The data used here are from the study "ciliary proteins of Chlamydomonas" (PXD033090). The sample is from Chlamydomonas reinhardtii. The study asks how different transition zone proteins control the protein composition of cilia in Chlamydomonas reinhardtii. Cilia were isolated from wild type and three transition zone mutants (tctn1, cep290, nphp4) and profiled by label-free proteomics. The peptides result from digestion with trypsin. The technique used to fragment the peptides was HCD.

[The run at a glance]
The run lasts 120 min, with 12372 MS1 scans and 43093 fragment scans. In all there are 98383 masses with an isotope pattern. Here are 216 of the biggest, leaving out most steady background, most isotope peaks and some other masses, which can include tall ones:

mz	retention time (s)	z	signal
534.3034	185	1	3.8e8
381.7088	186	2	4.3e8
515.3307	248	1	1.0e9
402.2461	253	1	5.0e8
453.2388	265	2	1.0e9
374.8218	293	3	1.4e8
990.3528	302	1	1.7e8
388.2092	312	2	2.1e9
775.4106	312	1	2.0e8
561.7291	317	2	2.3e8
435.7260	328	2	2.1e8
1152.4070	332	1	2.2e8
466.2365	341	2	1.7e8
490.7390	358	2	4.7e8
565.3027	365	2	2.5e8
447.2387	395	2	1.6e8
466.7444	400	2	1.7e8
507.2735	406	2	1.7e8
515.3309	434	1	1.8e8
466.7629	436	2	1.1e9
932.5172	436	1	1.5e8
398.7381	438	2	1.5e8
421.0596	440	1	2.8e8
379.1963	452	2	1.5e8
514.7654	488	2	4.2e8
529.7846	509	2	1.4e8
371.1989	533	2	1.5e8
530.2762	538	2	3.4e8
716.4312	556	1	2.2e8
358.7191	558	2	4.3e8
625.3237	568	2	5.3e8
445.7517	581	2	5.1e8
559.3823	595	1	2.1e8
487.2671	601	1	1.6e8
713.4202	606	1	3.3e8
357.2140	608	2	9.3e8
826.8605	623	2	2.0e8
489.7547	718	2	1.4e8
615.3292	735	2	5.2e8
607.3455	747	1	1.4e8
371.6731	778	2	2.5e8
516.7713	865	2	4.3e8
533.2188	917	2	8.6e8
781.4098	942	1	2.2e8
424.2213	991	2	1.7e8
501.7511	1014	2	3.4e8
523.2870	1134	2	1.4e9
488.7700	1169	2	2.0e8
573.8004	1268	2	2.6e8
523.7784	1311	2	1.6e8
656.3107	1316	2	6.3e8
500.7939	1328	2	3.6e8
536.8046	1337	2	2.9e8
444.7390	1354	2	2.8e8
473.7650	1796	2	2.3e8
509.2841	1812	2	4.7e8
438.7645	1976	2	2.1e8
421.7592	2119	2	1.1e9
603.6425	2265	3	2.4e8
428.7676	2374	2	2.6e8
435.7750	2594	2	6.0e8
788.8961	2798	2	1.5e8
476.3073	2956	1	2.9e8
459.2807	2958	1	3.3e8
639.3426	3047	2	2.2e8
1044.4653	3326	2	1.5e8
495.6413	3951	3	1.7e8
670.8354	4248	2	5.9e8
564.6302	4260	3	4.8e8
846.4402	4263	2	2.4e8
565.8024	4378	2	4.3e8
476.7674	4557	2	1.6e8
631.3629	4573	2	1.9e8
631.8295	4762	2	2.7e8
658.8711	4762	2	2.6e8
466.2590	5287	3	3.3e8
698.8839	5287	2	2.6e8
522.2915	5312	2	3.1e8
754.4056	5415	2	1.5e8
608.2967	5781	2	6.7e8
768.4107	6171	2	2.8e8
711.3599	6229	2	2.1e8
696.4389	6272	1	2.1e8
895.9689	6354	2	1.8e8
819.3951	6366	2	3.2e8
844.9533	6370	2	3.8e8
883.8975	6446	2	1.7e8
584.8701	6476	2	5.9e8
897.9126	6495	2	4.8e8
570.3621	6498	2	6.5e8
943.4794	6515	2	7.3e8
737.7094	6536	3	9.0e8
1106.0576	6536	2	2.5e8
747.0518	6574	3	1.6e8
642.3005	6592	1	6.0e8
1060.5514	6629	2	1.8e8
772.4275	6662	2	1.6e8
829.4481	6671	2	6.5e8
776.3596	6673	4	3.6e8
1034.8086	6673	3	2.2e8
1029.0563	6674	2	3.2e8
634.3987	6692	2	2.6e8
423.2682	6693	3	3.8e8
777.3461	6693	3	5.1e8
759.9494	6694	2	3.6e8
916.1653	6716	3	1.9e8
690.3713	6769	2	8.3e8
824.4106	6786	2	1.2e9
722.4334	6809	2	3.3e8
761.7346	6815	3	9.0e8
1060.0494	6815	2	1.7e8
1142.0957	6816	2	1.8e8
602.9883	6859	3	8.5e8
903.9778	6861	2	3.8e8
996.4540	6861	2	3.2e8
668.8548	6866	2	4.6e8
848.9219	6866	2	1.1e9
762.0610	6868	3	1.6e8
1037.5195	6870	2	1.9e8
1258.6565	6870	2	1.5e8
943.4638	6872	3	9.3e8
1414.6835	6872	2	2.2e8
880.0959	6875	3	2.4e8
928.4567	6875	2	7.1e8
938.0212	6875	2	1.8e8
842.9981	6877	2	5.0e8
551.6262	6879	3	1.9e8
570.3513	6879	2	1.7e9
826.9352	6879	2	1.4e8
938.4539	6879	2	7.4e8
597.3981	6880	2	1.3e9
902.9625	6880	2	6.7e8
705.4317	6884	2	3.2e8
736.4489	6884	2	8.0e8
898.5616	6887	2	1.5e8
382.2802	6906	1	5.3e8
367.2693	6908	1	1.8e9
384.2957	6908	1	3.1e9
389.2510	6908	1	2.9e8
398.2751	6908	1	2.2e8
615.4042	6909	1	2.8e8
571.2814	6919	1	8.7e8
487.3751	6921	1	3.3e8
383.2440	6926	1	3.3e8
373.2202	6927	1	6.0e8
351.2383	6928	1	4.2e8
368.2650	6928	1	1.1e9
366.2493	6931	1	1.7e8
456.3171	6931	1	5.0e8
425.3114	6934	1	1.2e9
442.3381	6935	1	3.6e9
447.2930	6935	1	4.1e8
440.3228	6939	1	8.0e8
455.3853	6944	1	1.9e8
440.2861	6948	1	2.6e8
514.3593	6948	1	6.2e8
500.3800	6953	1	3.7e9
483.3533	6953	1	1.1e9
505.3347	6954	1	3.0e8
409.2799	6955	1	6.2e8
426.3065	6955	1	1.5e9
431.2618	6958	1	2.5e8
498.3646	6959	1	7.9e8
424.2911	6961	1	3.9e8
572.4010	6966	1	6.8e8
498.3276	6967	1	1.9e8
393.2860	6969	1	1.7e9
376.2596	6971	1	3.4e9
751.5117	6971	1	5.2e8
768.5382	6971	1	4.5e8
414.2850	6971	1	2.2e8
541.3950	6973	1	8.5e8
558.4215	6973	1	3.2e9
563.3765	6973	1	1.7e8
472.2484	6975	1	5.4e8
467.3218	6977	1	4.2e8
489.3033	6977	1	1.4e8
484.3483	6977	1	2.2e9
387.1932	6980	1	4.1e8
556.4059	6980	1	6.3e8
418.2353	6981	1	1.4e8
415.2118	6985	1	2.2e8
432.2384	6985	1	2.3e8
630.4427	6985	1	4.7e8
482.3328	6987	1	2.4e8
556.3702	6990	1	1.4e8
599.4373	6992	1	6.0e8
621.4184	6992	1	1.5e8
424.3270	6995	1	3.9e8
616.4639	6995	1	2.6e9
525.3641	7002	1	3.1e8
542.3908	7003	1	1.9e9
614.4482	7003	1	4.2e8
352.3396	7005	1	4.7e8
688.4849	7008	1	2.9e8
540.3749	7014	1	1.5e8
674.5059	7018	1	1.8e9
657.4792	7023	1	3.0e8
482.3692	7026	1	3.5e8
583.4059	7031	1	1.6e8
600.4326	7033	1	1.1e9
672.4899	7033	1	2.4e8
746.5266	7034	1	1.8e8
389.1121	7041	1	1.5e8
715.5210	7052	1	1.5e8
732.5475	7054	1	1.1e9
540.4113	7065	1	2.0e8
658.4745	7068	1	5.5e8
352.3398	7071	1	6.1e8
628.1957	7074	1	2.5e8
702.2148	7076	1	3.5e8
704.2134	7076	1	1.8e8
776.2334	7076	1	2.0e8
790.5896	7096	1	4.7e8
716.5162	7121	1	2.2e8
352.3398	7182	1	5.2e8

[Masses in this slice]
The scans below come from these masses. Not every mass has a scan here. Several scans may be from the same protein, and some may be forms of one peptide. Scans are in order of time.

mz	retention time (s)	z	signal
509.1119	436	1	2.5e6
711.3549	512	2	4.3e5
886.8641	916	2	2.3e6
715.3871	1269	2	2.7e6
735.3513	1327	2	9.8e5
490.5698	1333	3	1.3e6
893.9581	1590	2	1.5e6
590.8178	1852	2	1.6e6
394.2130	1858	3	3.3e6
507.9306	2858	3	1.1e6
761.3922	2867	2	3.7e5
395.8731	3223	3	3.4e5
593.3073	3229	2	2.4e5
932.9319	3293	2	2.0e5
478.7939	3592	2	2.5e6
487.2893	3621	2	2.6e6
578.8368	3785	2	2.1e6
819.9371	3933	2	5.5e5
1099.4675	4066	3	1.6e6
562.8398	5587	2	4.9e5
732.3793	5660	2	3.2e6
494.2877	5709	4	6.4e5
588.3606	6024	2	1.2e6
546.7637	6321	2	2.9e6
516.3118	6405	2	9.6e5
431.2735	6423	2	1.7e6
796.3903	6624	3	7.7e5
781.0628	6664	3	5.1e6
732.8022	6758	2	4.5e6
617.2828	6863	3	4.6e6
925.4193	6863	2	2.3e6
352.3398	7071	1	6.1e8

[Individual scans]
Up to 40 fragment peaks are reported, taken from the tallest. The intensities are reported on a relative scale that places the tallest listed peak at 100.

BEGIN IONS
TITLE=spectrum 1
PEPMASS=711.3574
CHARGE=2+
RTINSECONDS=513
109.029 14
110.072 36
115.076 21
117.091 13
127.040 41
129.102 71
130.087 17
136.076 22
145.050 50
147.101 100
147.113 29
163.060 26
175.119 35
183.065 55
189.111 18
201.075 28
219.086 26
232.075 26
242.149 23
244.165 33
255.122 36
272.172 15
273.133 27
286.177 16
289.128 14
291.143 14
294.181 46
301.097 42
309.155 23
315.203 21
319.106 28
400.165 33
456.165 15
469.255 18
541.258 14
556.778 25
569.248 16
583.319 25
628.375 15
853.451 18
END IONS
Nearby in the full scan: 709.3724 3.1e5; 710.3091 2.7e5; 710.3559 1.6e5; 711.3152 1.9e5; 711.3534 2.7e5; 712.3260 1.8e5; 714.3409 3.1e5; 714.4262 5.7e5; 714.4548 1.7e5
Sequences that fit:
1) ASC(cam)HIAQAPGNAPK (prob. 0.80)
Ions assigned: imm(H) (110.072), y1-H2O (129.102), y1-NH3 (130.087), y1 (147.113), y2 (244.165), b3-H2O (301.097), y3 (315.203), b3 (319.106), b4 (456.165), a5 (541.258), b5 (569.248), y6 (583.319), y9 (853.451)

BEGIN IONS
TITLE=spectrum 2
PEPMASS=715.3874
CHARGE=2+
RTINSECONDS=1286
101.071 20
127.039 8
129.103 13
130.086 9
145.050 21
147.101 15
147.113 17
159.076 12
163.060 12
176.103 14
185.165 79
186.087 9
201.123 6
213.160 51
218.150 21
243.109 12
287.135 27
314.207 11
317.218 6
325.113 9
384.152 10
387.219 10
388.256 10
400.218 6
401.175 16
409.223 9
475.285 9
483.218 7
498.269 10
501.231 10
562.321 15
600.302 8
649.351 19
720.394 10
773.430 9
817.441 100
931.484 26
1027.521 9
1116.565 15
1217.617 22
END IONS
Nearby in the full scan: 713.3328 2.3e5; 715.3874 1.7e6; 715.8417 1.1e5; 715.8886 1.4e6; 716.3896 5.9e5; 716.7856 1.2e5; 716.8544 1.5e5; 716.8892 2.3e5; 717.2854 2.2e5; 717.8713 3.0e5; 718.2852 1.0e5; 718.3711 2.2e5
Sequences that fit:
1) LVTGQNPASSSAVAK (prob. 0.99)
Ions assigned: imm(Q) (101.071), y1-H2O (129.103), y1-NH3 (130.086), y1 (147.113), internal-TG (159.076), a2 (185.165), internal-GQ (186.087), y2-NH3 (201.123), b2 (213.160), y2 (218.150), internal-QN (243.109), internal-TGQ (287.135), b3 (314.207), y3 (317.218), y4 (388.256), y9-H2O++ (400.218), internal-TGQN (401.175), y9++ (409.223), y5 (475.285), internal-PASSSA (501.231), y6 (562.321), y13-H2O++ (600.302), y7 (649.351), y8 (720.394), y9 (817.441), y10 (931.484), y12 (1116.565), y13 (1217.617)

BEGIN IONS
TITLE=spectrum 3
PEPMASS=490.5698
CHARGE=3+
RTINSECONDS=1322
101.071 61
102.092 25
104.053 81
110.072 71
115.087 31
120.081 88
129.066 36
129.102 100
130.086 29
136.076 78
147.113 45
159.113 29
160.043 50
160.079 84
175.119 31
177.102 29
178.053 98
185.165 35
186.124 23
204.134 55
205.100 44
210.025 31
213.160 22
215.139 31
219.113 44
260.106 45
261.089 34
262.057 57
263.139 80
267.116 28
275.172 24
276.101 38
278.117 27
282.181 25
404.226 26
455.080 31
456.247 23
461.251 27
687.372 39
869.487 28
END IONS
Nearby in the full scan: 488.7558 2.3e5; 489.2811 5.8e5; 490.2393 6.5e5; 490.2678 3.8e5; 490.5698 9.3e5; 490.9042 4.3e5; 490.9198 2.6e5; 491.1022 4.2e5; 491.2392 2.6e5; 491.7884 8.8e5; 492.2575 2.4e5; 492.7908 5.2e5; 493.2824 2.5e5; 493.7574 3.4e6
Sequences that fit:
1) MTGFSDKEEVAAGK (prob. 0.60)
Ions assigned: imm(M) (104.053), imm(F) (120.081), y1-H2O (129.102), y1-NH3 (130.086), y1 (147.113), y2-H2O (186.124), y2 (204.134), a2 (205.100), y3 (275.172)

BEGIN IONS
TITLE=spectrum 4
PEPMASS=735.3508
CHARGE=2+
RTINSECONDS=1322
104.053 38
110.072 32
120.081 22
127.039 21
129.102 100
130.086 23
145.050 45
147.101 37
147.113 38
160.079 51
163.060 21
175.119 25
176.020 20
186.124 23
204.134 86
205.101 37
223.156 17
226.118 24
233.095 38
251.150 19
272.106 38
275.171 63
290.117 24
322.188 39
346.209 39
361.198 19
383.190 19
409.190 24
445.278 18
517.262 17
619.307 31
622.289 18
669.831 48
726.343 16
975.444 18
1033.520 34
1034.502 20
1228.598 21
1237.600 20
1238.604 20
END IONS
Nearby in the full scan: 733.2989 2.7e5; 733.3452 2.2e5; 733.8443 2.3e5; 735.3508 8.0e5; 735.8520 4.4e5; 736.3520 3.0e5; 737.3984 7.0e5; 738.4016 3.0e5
Sequences that fit:
1) MTGFSDKEEVAAGK (prob. 0.99)
Ions assigned: imm(M) (104.053), imm(F) (120.081), y1-H2O (129.102), y1-NH3 (130.086), y1 (147.113), y2-H2O (186.124), y2 (204.134), a2 (205.101), b2 (233.095), b3-H2O (272.106), y3 (275.171), b3 (290.117), y4 (346.209), y5 (445.278), y10++ (517.262), y12++ (619.307), y13++ (669.831), precursor-H2O++ (726.343), y10 (1033.520), y12 (1237.600), y12 isotope (1238.604)

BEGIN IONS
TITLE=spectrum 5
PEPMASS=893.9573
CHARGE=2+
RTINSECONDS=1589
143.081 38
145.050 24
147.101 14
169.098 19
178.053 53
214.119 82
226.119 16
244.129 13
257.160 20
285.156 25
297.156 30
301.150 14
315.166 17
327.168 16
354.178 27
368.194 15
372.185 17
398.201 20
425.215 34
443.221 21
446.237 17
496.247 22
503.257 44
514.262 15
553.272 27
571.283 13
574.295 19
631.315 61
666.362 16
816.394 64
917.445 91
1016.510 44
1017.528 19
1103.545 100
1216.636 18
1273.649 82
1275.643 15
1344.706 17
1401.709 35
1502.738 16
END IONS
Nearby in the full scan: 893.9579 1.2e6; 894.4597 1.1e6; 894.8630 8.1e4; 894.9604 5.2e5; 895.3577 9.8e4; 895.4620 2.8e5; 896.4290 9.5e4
Sequences that fit:
1) AAAATGAGLSVTGQGAGGGGQK (prob. 0.99)
Ions assigned: b2 (143.081), b3 (214.119), internal-AAT-H2O (226.119), internal-AAT (244.129), y2-H2O (257.160), b4 (285.156), internal-AATG (301.150), y3-NH3 (315.166), b5-H2O (368.194), y4-NH3 (372.185), b6-H2O (425.215), b6 (443.221), y5 (446.237), b7-H2O (496.247), y6 (503.257), b7 (514.262), b8-H2O (553.272), b8 (571.283), y7 (574.295), y8 (631.315), b9-H2O (666.362), y10 (816.394), y11 (917.445), y12 (1016.510), y13 (1103.545), y14 (1216.636), y15 (1273.649), y17 (1401.709)

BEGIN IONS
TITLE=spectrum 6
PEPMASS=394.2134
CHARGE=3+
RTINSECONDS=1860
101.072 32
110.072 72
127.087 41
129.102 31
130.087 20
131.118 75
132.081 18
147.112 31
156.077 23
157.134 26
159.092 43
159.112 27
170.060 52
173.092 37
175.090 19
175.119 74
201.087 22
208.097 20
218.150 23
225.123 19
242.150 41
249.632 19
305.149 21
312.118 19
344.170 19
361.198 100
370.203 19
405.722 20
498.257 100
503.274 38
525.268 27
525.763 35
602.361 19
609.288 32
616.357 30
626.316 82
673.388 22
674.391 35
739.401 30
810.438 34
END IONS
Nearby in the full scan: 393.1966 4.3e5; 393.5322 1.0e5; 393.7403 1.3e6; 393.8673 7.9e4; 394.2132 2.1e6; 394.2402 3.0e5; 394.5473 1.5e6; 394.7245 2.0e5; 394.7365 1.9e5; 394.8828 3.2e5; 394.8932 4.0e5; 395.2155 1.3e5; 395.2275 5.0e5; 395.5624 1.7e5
Sequences that fit:
1) LQEALQHWR (prob. 0.99)
Ions assigned: imm(Q) (101.072), imm(H) (110.072), imm(W) (159.092), internal-EA-CO (173.092), y1 (175.119), internal-EA (201.087), b2-NH3 (225.123), b2 (242.150), y3++ (249.632), y4-NH3++ (305.149), y2-NH3 (344.170), y2 (361.198), y5++ (370.203), y6++ (405.722), y3 (498.257), y8-H2O++ (525.268), y8-NH3++ (525.763), y4-NH3 (609.288), y4 (626.316), y5 (739.401), y6 (810.438)

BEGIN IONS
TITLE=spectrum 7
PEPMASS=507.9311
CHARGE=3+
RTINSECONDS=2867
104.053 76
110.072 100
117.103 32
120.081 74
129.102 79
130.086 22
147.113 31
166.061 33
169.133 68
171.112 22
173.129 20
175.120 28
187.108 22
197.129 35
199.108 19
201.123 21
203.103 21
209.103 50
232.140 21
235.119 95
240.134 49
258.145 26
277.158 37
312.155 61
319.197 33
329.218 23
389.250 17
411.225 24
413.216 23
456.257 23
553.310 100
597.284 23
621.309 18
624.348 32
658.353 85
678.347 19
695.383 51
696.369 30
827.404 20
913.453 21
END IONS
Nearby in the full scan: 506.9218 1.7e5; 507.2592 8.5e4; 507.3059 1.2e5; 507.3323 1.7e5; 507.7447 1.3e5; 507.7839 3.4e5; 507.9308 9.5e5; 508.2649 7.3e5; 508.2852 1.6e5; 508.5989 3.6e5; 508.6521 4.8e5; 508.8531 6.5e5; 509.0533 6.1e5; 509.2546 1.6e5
Sequences that fit:
1) VPVDPTSMAAPHATK (prob. 0.99)
Ions assigned: imm(M) (104.053), imm(H) (110.072), y1-H2O (129.102), y1-NH3 (130.086), y1 (147.113), a2 (169.133), internal-PT-CO (171.112), b2 (197.129), internal-PT (199.108), internal-HA (209.103), internal-PH (235.119), internal-AAP (240.134), y5++ (277.158), internal-PVD (312.155), y3 (319.197), b4 (411.225), y4 (456.257), y5 (553.310), internal-PVDPTS (597.284), y6 (624.348), b7-H2O (678.347), y7 (695.383), b8 (827.404), y9 (913.453)

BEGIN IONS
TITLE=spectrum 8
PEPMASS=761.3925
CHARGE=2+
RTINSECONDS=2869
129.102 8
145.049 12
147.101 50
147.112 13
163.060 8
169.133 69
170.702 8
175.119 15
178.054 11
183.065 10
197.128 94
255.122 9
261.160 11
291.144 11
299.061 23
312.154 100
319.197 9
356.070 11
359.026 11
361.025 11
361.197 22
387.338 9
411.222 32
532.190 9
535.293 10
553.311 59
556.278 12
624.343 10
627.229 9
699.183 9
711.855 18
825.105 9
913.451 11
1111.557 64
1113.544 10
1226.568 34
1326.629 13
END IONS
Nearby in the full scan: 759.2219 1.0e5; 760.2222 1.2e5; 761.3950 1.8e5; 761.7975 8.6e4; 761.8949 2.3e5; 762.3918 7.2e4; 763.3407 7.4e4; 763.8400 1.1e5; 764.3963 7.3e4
Same neutral mass as scan 7, in a different charge state and at about the same time. Recurring here: that scan's b2, b4, y1, y3, y5, y6 and y9.
Sequences that fit:
1) VPVDPTSMAAPHATK (prob. 0.99)
Ions assigned: y1-H2O (129.102), y1 (147.112), a2 (169.133), b2 (197.128), internal-PVD (312.154), y3 (319.197), b4 (411.222), y5-H2O (535.293), y5 (553.311), y11++ (556.278), y6 (624.343), y14++ (711.855), y9 (913.451), y11 (1111.557), y12 (1226.568)

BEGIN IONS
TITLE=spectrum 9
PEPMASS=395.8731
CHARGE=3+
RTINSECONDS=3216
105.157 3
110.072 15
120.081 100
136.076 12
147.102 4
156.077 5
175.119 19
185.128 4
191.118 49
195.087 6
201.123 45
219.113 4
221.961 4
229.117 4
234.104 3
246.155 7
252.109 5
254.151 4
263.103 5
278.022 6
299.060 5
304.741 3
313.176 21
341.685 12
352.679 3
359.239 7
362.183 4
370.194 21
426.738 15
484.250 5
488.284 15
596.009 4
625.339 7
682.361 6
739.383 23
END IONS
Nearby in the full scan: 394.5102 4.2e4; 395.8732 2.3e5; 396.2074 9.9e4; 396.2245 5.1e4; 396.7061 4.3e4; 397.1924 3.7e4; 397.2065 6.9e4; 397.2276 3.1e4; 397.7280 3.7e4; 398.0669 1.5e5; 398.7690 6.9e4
Sequences that fit:
1) AFDLGGHEIAR (prob. 0.99)
Ions assigned: imm(H) (110.072), imm(F) (120.081), y1 (175.119), internal-IA (185.128), a2 (191.118), internal-GH (195.087), internal-DL-CO (201.123), b2 (219.113), internal-DL (229.117), y2 (246.155), internal-GGH (252.109), internal-FD (263.103), y5++ (313.176), y6++ (341.685), y3 (359.239), y7++ (370.194), y8++ (426.738), y9++ (484.250), y4 (488.284), y5 (625.339), y6 (682.361), y7 (739.383)

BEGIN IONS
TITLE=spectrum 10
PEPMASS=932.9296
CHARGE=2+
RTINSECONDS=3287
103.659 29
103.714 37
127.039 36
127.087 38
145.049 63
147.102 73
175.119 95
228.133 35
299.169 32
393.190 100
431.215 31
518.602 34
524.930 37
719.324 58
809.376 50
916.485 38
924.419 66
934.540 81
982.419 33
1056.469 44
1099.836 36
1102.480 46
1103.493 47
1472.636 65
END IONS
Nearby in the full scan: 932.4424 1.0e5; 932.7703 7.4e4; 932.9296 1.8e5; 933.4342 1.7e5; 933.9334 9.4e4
Sequences that fit:
1) VQAEPMREDSITDMSR (prob. 0.90)
Ions assigned: y1 (175.119), b2 (228.133), b3 (299.169), y3 (393.190), y12++ (719.324), y7 (809.376), y8 (924.419), b9 (1056.469)

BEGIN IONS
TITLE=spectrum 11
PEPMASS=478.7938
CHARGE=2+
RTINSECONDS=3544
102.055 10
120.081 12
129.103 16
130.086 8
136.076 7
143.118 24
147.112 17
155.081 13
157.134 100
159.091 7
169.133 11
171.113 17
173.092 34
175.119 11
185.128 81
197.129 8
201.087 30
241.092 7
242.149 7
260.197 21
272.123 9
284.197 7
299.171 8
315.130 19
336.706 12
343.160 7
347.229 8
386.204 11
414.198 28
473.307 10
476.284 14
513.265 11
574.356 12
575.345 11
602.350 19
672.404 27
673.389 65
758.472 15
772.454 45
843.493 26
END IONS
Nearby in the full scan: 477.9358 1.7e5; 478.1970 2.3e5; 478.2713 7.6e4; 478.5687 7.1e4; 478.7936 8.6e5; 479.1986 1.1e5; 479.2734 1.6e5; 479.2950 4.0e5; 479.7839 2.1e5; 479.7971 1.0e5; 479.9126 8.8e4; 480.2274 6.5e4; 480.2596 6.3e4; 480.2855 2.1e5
Sequences that fit:
1) LAVAENVLK (prob. 0.99)
Ions assigned: imm(E) (102.055), y1-H2O (129.103), y1-NH3 (130.086), internal-AV-CO (143.118), y1 (147.112), a2 (157.134), internal-AV (171.113), internal-AE-CO (173.092), b2 (185.128), internal-AE (201.087), internal-AVA (242.149), y2 (260.197), b3 (284.197), internal-AEN (315.130), internal-ENV (343.160), internal-VAEN (414.198), y4 (473.307), y5 (602.350), y6 (673.389), y7 (772.454), y8 (843.493)

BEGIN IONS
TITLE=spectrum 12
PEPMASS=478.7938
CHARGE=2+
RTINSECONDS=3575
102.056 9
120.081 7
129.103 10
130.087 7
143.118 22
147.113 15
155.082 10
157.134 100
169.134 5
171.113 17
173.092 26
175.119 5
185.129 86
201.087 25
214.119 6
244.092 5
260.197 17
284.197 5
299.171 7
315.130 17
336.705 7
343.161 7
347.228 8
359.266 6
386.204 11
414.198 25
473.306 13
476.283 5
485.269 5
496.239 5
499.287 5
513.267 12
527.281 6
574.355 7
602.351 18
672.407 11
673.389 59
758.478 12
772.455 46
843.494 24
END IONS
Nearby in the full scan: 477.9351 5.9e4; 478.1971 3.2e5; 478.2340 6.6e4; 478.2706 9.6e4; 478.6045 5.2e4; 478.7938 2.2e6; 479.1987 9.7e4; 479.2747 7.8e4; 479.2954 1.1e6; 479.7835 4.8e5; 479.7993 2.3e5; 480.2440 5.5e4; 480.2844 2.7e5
Same precursor as scan 11. Recurring here: scan 11's b3, y1, y2, y4, y5, y6, y7 and y8.
Sequences that fit:
1) LAVAENVLK (prob. 0.99)
Ions assigned: imm(E) (102.056), y1-H2O (129.103), y1-NH3 (130.087), internal-AV-CO (143.118), y1 (147.113), a2 (157.134), internal-AV (171.113), internal-AE-CO (173.092), b2 (185.129), internal-AE (201.087), internal-NV (214.119), internal-EN (244.092), y2 (260.197), b3 (284.197), internal-AEN (315.130), internal-ENV (343.161), y3 (359.266), internal-VAEN (414.198), y4 (473.306), y5 (602.351), y6 (673.389), y7 (772.455), y8 (843.494)

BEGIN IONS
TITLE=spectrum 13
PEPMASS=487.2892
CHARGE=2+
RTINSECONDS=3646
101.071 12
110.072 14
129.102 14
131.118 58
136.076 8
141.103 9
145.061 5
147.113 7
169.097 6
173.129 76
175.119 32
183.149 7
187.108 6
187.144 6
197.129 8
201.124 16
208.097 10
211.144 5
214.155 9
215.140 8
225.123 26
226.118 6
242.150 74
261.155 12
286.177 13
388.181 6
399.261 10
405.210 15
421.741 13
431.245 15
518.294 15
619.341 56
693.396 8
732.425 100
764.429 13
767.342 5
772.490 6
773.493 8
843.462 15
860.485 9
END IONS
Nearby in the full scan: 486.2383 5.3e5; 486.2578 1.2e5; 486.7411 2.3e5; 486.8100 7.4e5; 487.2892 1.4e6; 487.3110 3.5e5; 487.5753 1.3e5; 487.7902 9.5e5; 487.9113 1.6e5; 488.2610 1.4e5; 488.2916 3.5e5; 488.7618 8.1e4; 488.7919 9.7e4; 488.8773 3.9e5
Sequences that fit:
1) LQITLTER (prob. 0.99)
Ions assigned: imm(Q) (101.071), y1 (175.119), internal-IT-CO (187.144), internal-IT-H2O (197.129), a2 (214.155), internal-IT (215.140), b2-NH3 (225.123), b2 (242.150), y3-NH3 (388.181), y3 (405.210), y7-H2O++ (421.741), y4 (518.294), y5 (619.341), y6 (732.425), y7-NH3 (843.462), y7 (860.485)

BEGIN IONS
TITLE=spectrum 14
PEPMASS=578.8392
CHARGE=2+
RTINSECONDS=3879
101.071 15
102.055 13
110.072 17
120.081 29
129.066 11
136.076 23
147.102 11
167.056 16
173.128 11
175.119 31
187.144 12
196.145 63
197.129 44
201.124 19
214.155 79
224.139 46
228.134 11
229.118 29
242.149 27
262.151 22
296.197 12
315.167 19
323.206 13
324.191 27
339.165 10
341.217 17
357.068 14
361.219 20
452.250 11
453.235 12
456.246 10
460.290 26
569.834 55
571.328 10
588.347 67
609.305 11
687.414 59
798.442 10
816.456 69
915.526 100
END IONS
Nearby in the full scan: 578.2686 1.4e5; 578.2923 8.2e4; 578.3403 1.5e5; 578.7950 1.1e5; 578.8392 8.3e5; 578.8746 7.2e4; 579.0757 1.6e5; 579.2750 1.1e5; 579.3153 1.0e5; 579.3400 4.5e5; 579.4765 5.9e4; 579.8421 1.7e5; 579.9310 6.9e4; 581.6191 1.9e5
Sequences that fit:
1) QLVEVQVVSR (prob. 0.99)
Ions assigned: a1 (101.071), imm(E) (102.055), y1 (175.119), internal-VE-CO (201.124), a2 (214.155), b2-H2O (224.139), internal-VQ (228.134), internal-VE (229.118), b2 (242.149), y2 (262.151), b3-H2O (323.206), b3-NH3 (324.191), b3 (341.217), y3 (361.219), b4-H2O (452.250), b4-NH3 (453.235), internal-VEVQ (456.246), y4 (460.290), precursor-H2O++ (569.834), y5 (588.347), y6 (687.414), y7-H2O (798.442), y7 (816.456), y8 (915.526)

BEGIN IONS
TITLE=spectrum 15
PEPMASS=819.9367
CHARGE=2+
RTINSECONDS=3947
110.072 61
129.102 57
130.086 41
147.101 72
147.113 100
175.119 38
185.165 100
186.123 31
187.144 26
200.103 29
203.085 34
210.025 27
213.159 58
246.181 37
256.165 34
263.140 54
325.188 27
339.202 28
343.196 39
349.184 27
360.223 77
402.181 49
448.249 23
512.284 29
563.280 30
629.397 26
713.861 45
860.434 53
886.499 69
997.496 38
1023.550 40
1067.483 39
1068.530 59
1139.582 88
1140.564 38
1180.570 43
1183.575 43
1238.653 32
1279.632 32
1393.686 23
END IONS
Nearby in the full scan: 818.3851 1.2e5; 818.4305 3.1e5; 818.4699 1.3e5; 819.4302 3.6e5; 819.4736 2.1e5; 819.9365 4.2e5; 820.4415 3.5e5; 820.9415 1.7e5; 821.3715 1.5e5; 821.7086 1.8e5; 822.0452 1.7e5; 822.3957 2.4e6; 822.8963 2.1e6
Sequences that fit:
1) VIGSVC(cam)HGAEGLVNVK (prob. 0.99)
Ions assigned: imm(H) (110.072), y1-H2O (129.102), y1-NH3 (130.086), y1 (147.113), a2 (185.165), b2 (213.159), y2 (246.181), b4-H2O (339.202), y3-NH3 (343.196), y3 (360.223), y10++ (512.284), y6 (629.397), y14++ (713.861), y9 (886.499), y10 (1023.550), b11 (1067.483), b12 (1180.570), y11 (1183.575), b13 (1279.632), b14 (1393.686)

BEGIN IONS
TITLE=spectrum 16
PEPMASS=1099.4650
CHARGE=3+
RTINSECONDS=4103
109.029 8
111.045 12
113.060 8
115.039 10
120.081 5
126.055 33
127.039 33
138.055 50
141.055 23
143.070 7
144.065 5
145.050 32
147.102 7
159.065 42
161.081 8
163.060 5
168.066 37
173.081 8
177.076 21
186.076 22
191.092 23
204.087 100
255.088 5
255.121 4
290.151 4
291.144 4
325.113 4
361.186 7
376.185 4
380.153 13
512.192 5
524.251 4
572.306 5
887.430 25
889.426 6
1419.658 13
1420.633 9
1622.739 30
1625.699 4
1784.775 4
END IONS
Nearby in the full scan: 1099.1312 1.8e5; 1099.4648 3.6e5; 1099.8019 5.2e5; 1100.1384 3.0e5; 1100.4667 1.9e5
Sequences that fit: no confident match

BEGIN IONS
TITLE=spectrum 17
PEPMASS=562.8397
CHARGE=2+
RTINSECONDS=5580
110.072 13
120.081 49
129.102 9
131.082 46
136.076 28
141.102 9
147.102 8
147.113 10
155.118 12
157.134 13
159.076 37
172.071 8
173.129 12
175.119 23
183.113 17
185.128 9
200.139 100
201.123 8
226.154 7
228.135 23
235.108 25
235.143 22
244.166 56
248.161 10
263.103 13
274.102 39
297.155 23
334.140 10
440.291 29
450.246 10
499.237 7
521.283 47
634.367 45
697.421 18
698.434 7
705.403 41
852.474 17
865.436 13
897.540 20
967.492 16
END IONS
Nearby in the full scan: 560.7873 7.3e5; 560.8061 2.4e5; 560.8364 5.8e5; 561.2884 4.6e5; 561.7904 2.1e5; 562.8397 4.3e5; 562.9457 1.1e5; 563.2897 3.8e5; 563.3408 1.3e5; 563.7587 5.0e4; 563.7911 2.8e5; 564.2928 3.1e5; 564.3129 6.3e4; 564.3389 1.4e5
Sequences that fit:
1) NISIGTVPVPK (prob. 0.99)
Ions assigned: y1-H2O (129.102), y1 (147.113), a2 (200.139), y2-H2O (226.154), b2 (228.135), y2 (244.166), b3-H2O (297.155), y4 (440.291), y7 (697.421), y9 (897.540)

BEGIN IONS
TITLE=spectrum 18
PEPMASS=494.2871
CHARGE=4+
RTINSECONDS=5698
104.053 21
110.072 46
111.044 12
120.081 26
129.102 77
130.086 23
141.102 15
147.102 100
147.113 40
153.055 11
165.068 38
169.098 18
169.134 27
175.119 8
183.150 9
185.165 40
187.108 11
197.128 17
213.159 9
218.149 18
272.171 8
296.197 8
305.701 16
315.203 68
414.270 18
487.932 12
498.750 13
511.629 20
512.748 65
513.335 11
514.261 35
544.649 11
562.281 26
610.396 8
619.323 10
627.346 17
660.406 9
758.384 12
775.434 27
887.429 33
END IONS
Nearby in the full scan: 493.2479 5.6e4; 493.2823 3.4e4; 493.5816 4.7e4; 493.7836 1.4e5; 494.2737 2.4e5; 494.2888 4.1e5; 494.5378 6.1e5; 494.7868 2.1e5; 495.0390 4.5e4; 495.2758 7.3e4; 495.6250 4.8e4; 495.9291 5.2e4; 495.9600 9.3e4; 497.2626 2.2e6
Sequences that fit:
1) IREDLMEHVIKPVVPAK (prob. 0.99)
Ions assigned: imm(M) (104.053), imm(H) (110.072), y1-H2O (129.102), y1-NH3 (130.086), internal-PA-CO (141.102), y1 (147.113), internal-PA (169.098), internal-PV-CO (169.134), internal-VI-CO (185.165), internal-PV (197.128), internal-VI (213.159), y2 (218.149), internal-PVV (296.197), y6++ (305.701), y3 (315.203), y4 (414.270), b12+++ (487.932), b8++ (512.748), y5 (513.335), b4 (514.261), b9++ (562.281), y6 (610.396), b5 (627.346), b6 (758.384), b7 (887.429)

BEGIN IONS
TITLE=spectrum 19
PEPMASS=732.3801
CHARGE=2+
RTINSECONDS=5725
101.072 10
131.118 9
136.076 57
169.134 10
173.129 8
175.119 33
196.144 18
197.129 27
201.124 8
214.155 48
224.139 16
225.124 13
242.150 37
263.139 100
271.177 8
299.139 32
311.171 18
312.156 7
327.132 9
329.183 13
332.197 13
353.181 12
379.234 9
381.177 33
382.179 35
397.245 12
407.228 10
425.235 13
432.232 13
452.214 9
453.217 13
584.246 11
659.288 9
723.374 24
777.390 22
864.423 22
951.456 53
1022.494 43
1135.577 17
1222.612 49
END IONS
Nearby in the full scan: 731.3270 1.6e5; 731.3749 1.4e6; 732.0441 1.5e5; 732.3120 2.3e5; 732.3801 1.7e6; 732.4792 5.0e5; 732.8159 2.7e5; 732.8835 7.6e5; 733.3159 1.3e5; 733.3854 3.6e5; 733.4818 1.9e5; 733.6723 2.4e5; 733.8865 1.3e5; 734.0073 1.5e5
Sequences that fit:
1) QLSLASSGAMETLR (prob. 0.99)
Ions assigned: a1 (101.072), internal-LS-CO (173.129), y1 (175.119), internal-LS (201.124), a2 (214.155), b2-H2O (224.139), b2-NH3 (225.124), b2 (242.150), y2-NH3 (271.177), b3-H2O (311.171), b3-NH3 (312.156), b3 (329.183), b4-NH3 (425.235), precursor-H2O++ (723.374), y7 (777.390), y8 (864.423), y9 (951.456), y10 (1022.494), y11 (1135.577), y12 (1222.612)

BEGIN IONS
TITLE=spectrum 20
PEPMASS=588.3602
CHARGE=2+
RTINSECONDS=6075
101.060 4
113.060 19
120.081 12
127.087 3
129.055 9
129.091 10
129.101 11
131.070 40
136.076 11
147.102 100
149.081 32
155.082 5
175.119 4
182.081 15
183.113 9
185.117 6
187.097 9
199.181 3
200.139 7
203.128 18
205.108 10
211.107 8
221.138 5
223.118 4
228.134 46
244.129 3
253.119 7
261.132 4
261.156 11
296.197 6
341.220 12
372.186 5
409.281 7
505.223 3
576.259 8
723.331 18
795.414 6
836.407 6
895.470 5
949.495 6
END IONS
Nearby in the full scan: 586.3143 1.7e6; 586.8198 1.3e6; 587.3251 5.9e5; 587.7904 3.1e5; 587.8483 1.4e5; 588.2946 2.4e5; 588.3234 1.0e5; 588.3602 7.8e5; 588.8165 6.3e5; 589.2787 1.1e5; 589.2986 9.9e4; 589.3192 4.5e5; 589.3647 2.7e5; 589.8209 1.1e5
Sequences that fit: unidentified
Seems to contain ions of: LNLLFADENK (2+), giving b2 (228.134), y2 (261.156), b3 (341.220), y4 (505.223), y5 (576.259), y6 (723.331), y8 (949.495)

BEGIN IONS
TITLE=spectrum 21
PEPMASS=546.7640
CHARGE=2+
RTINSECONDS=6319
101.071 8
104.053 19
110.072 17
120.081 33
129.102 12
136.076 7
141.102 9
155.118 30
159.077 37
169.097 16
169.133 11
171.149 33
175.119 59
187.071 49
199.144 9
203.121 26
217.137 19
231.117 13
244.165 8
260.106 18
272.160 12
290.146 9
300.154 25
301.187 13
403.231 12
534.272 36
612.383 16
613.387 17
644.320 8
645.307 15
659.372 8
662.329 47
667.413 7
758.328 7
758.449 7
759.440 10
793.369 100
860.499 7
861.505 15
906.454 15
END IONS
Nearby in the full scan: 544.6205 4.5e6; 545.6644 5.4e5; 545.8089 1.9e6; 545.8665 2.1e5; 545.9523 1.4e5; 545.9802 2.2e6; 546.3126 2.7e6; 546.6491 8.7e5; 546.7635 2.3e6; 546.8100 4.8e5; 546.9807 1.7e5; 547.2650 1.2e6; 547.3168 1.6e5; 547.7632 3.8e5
Sequences that fit:
1) DAIMQMLDR (prob. 0.99)
Ions assigned: imm(Q) (101.071), imm(M) (104.053), a2 (159.077), y1 (175.119), b2 (187.071), internal-MQ (260.106), a3 (272.160), y2 (290.146), b3 (300.154), y3 (403.231), y4 (534.272), y5-H2O (644.320), y5-NH3 (645.307), y5 (662.329), y6 (793.369), y7 (906.454)

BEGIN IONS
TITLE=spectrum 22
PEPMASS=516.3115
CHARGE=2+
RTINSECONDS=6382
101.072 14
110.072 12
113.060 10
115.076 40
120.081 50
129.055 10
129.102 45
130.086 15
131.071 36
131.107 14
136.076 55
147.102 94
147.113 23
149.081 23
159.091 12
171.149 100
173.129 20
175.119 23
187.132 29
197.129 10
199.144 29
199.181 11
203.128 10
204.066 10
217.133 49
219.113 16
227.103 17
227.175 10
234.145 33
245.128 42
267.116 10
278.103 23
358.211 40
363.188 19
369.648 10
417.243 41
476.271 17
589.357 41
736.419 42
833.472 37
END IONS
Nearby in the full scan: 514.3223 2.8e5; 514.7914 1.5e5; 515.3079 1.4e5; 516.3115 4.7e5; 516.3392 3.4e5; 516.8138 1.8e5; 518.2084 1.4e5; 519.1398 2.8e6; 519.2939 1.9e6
Sequences that fit:
1) VVPFLLESK (prob. 0.99)
Ions assigned: imm(F) (120.081), y1-H2O (129.102), y1-NH3 (130.086), y1 (147.113), a2 (171.149), b2 (199.144), y2 (234.145), internal-PFL (358.211), y3 (363.188), y7++ (417.243), y4 (476.271), y5 (589.357), y6 (736.419), y7 (833.472)

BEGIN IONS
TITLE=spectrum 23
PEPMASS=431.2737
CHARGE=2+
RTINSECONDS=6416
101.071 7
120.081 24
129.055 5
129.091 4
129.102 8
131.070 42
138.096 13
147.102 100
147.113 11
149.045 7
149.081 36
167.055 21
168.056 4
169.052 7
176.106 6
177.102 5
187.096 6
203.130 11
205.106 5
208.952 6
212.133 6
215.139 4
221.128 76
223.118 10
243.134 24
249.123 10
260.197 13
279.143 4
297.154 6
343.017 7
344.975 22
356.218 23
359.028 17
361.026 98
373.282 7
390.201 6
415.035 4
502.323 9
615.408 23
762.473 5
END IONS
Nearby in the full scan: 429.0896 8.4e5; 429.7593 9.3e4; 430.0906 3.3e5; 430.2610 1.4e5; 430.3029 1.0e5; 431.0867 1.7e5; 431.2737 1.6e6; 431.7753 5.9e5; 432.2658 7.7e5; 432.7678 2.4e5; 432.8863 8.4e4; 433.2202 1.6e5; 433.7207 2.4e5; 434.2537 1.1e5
Sequences that fit: none found

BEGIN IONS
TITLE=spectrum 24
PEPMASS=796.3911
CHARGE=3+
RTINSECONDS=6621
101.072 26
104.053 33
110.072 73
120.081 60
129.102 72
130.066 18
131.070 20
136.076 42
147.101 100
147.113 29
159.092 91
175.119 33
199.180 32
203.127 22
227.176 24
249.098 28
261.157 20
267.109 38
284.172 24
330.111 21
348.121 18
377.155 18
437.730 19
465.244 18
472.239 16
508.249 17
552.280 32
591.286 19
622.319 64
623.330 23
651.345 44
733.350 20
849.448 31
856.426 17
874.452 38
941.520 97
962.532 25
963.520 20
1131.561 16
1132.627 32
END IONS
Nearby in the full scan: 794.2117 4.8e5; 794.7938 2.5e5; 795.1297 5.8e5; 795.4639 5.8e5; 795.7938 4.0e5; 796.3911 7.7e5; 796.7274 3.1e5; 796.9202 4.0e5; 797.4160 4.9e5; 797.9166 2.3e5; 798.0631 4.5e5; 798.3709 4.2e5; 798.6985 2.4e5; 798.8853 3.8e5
Sequences that fit:
1) EHGALFETAADLWAPHAVADHK at M+1 (prob. 0.90)
Ions assigned: imm(H) (110.072), imm(F) (120.081), y1-H2O (129.102), y1 (147.113), imm(W) (159.092), b2-H2O (249.098), internal-LF (261.157), b2 (267.109), y2 (284.172), b4-H2O (377.155), y8++ (437.730), b5 (508.249), y5-NH3 (552.280), internal-PHAVAD (591.286), y8 (874.452), y10 (1131.561)

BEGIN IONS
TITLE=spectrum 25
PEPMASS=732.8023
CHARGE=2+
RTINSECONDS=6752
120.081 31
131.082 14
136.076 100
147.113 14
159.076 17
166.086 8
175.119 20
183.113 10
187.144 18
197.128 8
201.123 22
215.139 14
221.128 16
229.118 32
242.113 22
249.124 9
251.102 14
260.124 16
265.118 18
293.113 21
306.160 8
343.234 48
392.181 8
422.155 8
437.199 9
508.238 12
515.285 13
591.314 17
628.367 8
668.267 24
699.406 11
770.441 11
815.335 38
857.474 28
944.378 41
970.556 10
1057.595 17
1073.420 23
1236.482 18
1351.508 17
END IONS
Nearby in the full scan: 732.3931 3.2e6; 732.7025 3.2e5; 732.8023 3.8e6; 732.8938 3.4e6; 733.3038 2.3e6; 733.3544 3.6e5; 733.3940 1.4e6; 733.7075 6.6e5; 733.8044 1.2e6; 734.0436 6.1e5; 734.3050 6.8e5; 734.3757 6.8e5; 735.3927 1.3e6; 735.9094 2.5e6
Sequences that fit:
1) IDYEEFC(cam)AMMR (prob. 0.99)
Ions assigned: imm(F) (120.081), imm(Y) (136.076), y1 (175.119), a2 (201.123), b2 (229.118), internal-YE-CO (265.118), internal-YE (293.113), y2 (306.160), b3 (392.181), internal-YEE (422.155), y3 (437.199), y4 (508.238), y5 (668.267), y6 (815.335), y7 (944.378), y8 (1073.420), y9 (1236.482), y10 (1351.508)
Likely co-fragmented peptide: SATFSLSAALGDPVK (2+), giving y1 (147.113), b2 (159.076), b3 (260.124), y3 (343.234), y5 (515.285), y6 (628.367), y7 (699.406), y8 (770.441), y9 (857.474), y10 (970.556)

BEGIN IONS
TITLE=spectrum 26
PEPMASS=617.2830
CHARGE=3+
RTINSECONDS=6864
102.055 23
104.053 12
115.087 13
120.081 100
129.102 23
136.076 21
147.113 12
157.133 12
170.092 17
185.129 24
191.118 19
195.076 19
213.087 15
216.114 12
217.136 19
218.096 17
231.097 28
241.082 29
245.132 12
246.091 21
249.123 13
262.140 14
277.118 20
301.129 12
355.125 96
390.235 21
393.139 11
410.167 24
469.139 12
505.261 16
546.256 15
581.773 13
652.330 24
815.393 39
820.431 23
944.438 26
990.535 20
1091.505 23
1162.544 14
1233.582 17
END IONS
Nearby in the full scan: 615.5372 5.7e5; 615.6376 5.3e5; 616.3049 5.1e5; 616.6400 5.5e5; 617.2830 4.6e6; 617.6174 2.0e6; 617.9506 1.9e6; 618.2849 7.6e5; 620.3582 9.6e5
Sequences that fit:
1) EENMIAAFEYFDKDK (prob. 0.99)
Ions assigned: a1 (102.055), imm(M) (104.053), imm(F) (120.081), y1-H2O (129.102), imm(Y) (136.076), y1 (147.113), internal-IA-CO (157.133), internal-IA (185.129), internal-MI-CO (217.136), internal-NM-CO (218.096), a2 (231.097), b2-H2O (241.082), internal-MI (245.132), internal-NM (246.091), internal-FE-CO (249.123), y2 (262.140), internal-FE (277.118), b3-H2O (355.125), y3 (390.235), y4 (505.261), y8++ (546.256), y9++ (581.773), y5 (652.330), y6 (815.393), y7 (944.438), y8 (1091.505), y9 (1162.544), y10 (1233.582)

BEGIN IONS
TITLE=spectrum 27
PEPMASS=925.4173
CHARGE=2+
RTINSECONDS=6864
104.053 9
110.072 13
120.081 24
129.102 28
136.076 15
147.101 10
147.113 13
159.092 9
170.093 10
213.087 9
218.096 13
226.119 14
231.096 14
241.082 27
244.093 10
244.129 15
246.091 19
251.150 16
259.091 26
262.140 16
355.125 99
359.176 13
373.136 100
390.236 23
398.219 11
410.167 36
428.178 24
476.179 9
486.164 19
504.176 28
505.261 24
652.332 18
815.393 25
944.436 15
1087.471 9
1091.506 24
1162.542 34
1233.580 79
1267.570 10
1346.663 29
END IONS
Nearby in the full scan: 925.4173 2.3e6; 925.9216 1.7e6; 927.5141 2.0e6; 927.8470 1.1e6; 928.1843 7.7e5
Same neutral mass as scan 26, at another charge and at about the same time. Shared peaks include scan 26's y3, y4, y5, y6, y7, y8, y9 and y10.
Sequences that fit:
1) EENMIAAFEYFDKDK (prob. 0.99)
Ions assigned: imm(M) (104.053), imm(F) (120.081), y1-H2O (129.102), imm(Y) (136.076), y1 (147.113), internal-NM-CO (218.096), a2 (231.096), b2-H2O (241.082), internal-EN (244.093), y2-H2O (244.129), internal-NM (246.091), b2 (259.091), y2 (262.140), b3-H2O (355.125), internal-NMI (359.176), b3 (373.136), y3 (390.236), a4 (476.179), b4-H2O (486.164), b4 (504.176), y4 (505.261), y5 (652.332), y6 (815.393), y7 (944.436), y8 (1091.506), y9 (1162.542), y10 (1233.580), y11 (1346.663)

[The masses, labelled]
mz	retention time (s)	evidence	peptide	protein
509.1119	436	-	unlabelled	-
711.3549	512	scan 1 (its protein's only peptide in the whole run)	ASC(cam)HIAQAPGNAPK (uncertain)	Protein tyrosine phosphatase (A0A2K3DE23), if the peptide is right (rests on one peptide)
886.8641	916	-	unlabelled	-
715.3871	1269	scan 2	LVTGQNPASSSAVAK	DJ-1/PfpI domain-containing protein (A0A2K3E4Y8)
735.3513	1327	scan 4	MTGFSDKEEVAAGK	DJ-1/PfpI domain-containing protein (A0A2K3E4Y8)
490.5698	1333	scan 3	MTGFSDKEEVAAGK (uncertain)	DJ-1/PfpI domain-containing protein (A0A2K3E4Y8), if the peptide is right
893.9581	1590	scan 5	AAAATGAGLSVTGQGAGGGGQK	DRC2
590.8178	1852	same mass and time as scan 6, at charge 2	LQEALQHWR	DRC2
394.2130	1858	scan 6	LQEALQHWR	DRC2
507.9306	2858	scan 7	VPVDPTSMAAPHATK	DJ-1/PfpI domain-containing protein (A0A2K3E4Y8)
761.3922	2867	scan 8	VPVDPTSMAAPHATK	DJ-1/PfpI domain-containing protein (A0A2K3E4Y8)
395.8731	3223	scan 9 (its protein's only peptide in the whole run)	AFDLGGHEIAR	Uncharacterized protein (A8JC30) (rests on one peptide)
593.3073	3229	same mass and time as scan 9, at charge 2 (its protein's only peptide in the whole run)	AFDLGGHEIAR	Uncharacterized protein (A8JC30) (rests on one peptide)
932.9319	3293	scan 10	VQAEPMREDSITDMSR	Calcium-dependent protein kinase (A0A2K3CND8)
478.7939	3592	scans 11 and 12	LAVAENVLK	DRC2
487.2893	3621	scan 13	LQITLTER	DRC2
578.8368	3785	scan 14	QLVEVQVVSR	DRC2
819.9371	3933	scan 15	VIGSVC(cam)HGAEGLVNVK	DJ-1/PfpI domain-containing protein (A0A2K3E4Y8)
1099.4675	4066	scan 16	unlabelled	-
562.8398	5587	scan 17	NISIGTVPVPK	Enoyl reductase (ER) domain-containing protein (A8J6Y3)
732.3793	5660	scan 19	QLSLASSGAMETLR	DRC2
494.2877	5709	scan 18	IREDLMEHVIKPVVPAK	METM
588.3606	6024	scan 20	unlabelled	-
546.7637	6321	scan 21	DAIMQMLDR	DRC2
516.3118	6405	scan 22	VVPFLLESK	DJ-1/PfpI domain-containing protein (A0A2K3E4Y8)
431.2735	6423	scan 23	unlabelled	-
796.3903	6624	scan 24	EHGALFETAADLWAPHAVADHK at M+1	DJ-1/PfpI domain-containing protein (A0A2K3E4Y8)
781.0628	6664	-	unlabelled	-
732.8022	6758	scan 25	IDYEEFC(cam)AMMR	Calcium-dependent protein kinase (A0A2K3CND8)
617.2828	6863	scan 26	EENMIAAFEYFDKDK	Calcium-dependent protein kinase (A0A2K3CND8)
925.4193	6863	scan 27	EENMIAAFEYFDKDK	Calcium-dependent protein kinase (A0A2K3CND8)
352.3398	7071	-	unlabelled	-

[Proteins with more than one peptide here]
- Scans 2, 4, 7, 8, 15, 22 and 24: 6 peptides of DJ-1/PfpI domain-containing protein (CHLRE_01g004900v5, A0A2K3E4Y8). These scans cover residues 51-65, 128-143, 156-169, 172-180 and 183-219 of its 227 residues. Scan 3 may belong here too.
- Scans 5, 6, 11, 12, 13, 14, 19 and 21: 7 peptides of Dynein regulatory complex subunit 2 (DRC2, A8JB22). These scans cover residues 102-110, 274-282, 330-343, 346-354, 521-528 and 540-571 of its 573 residues.
- Scans 10, 25, 26 and 27: 3 peptides of Calcium-dependent protein kinase (CHLRE_19g750597v5, A0A2K3CND8). These scans cover residues 409-423, 460-470 and 497-512 of its 541 residues.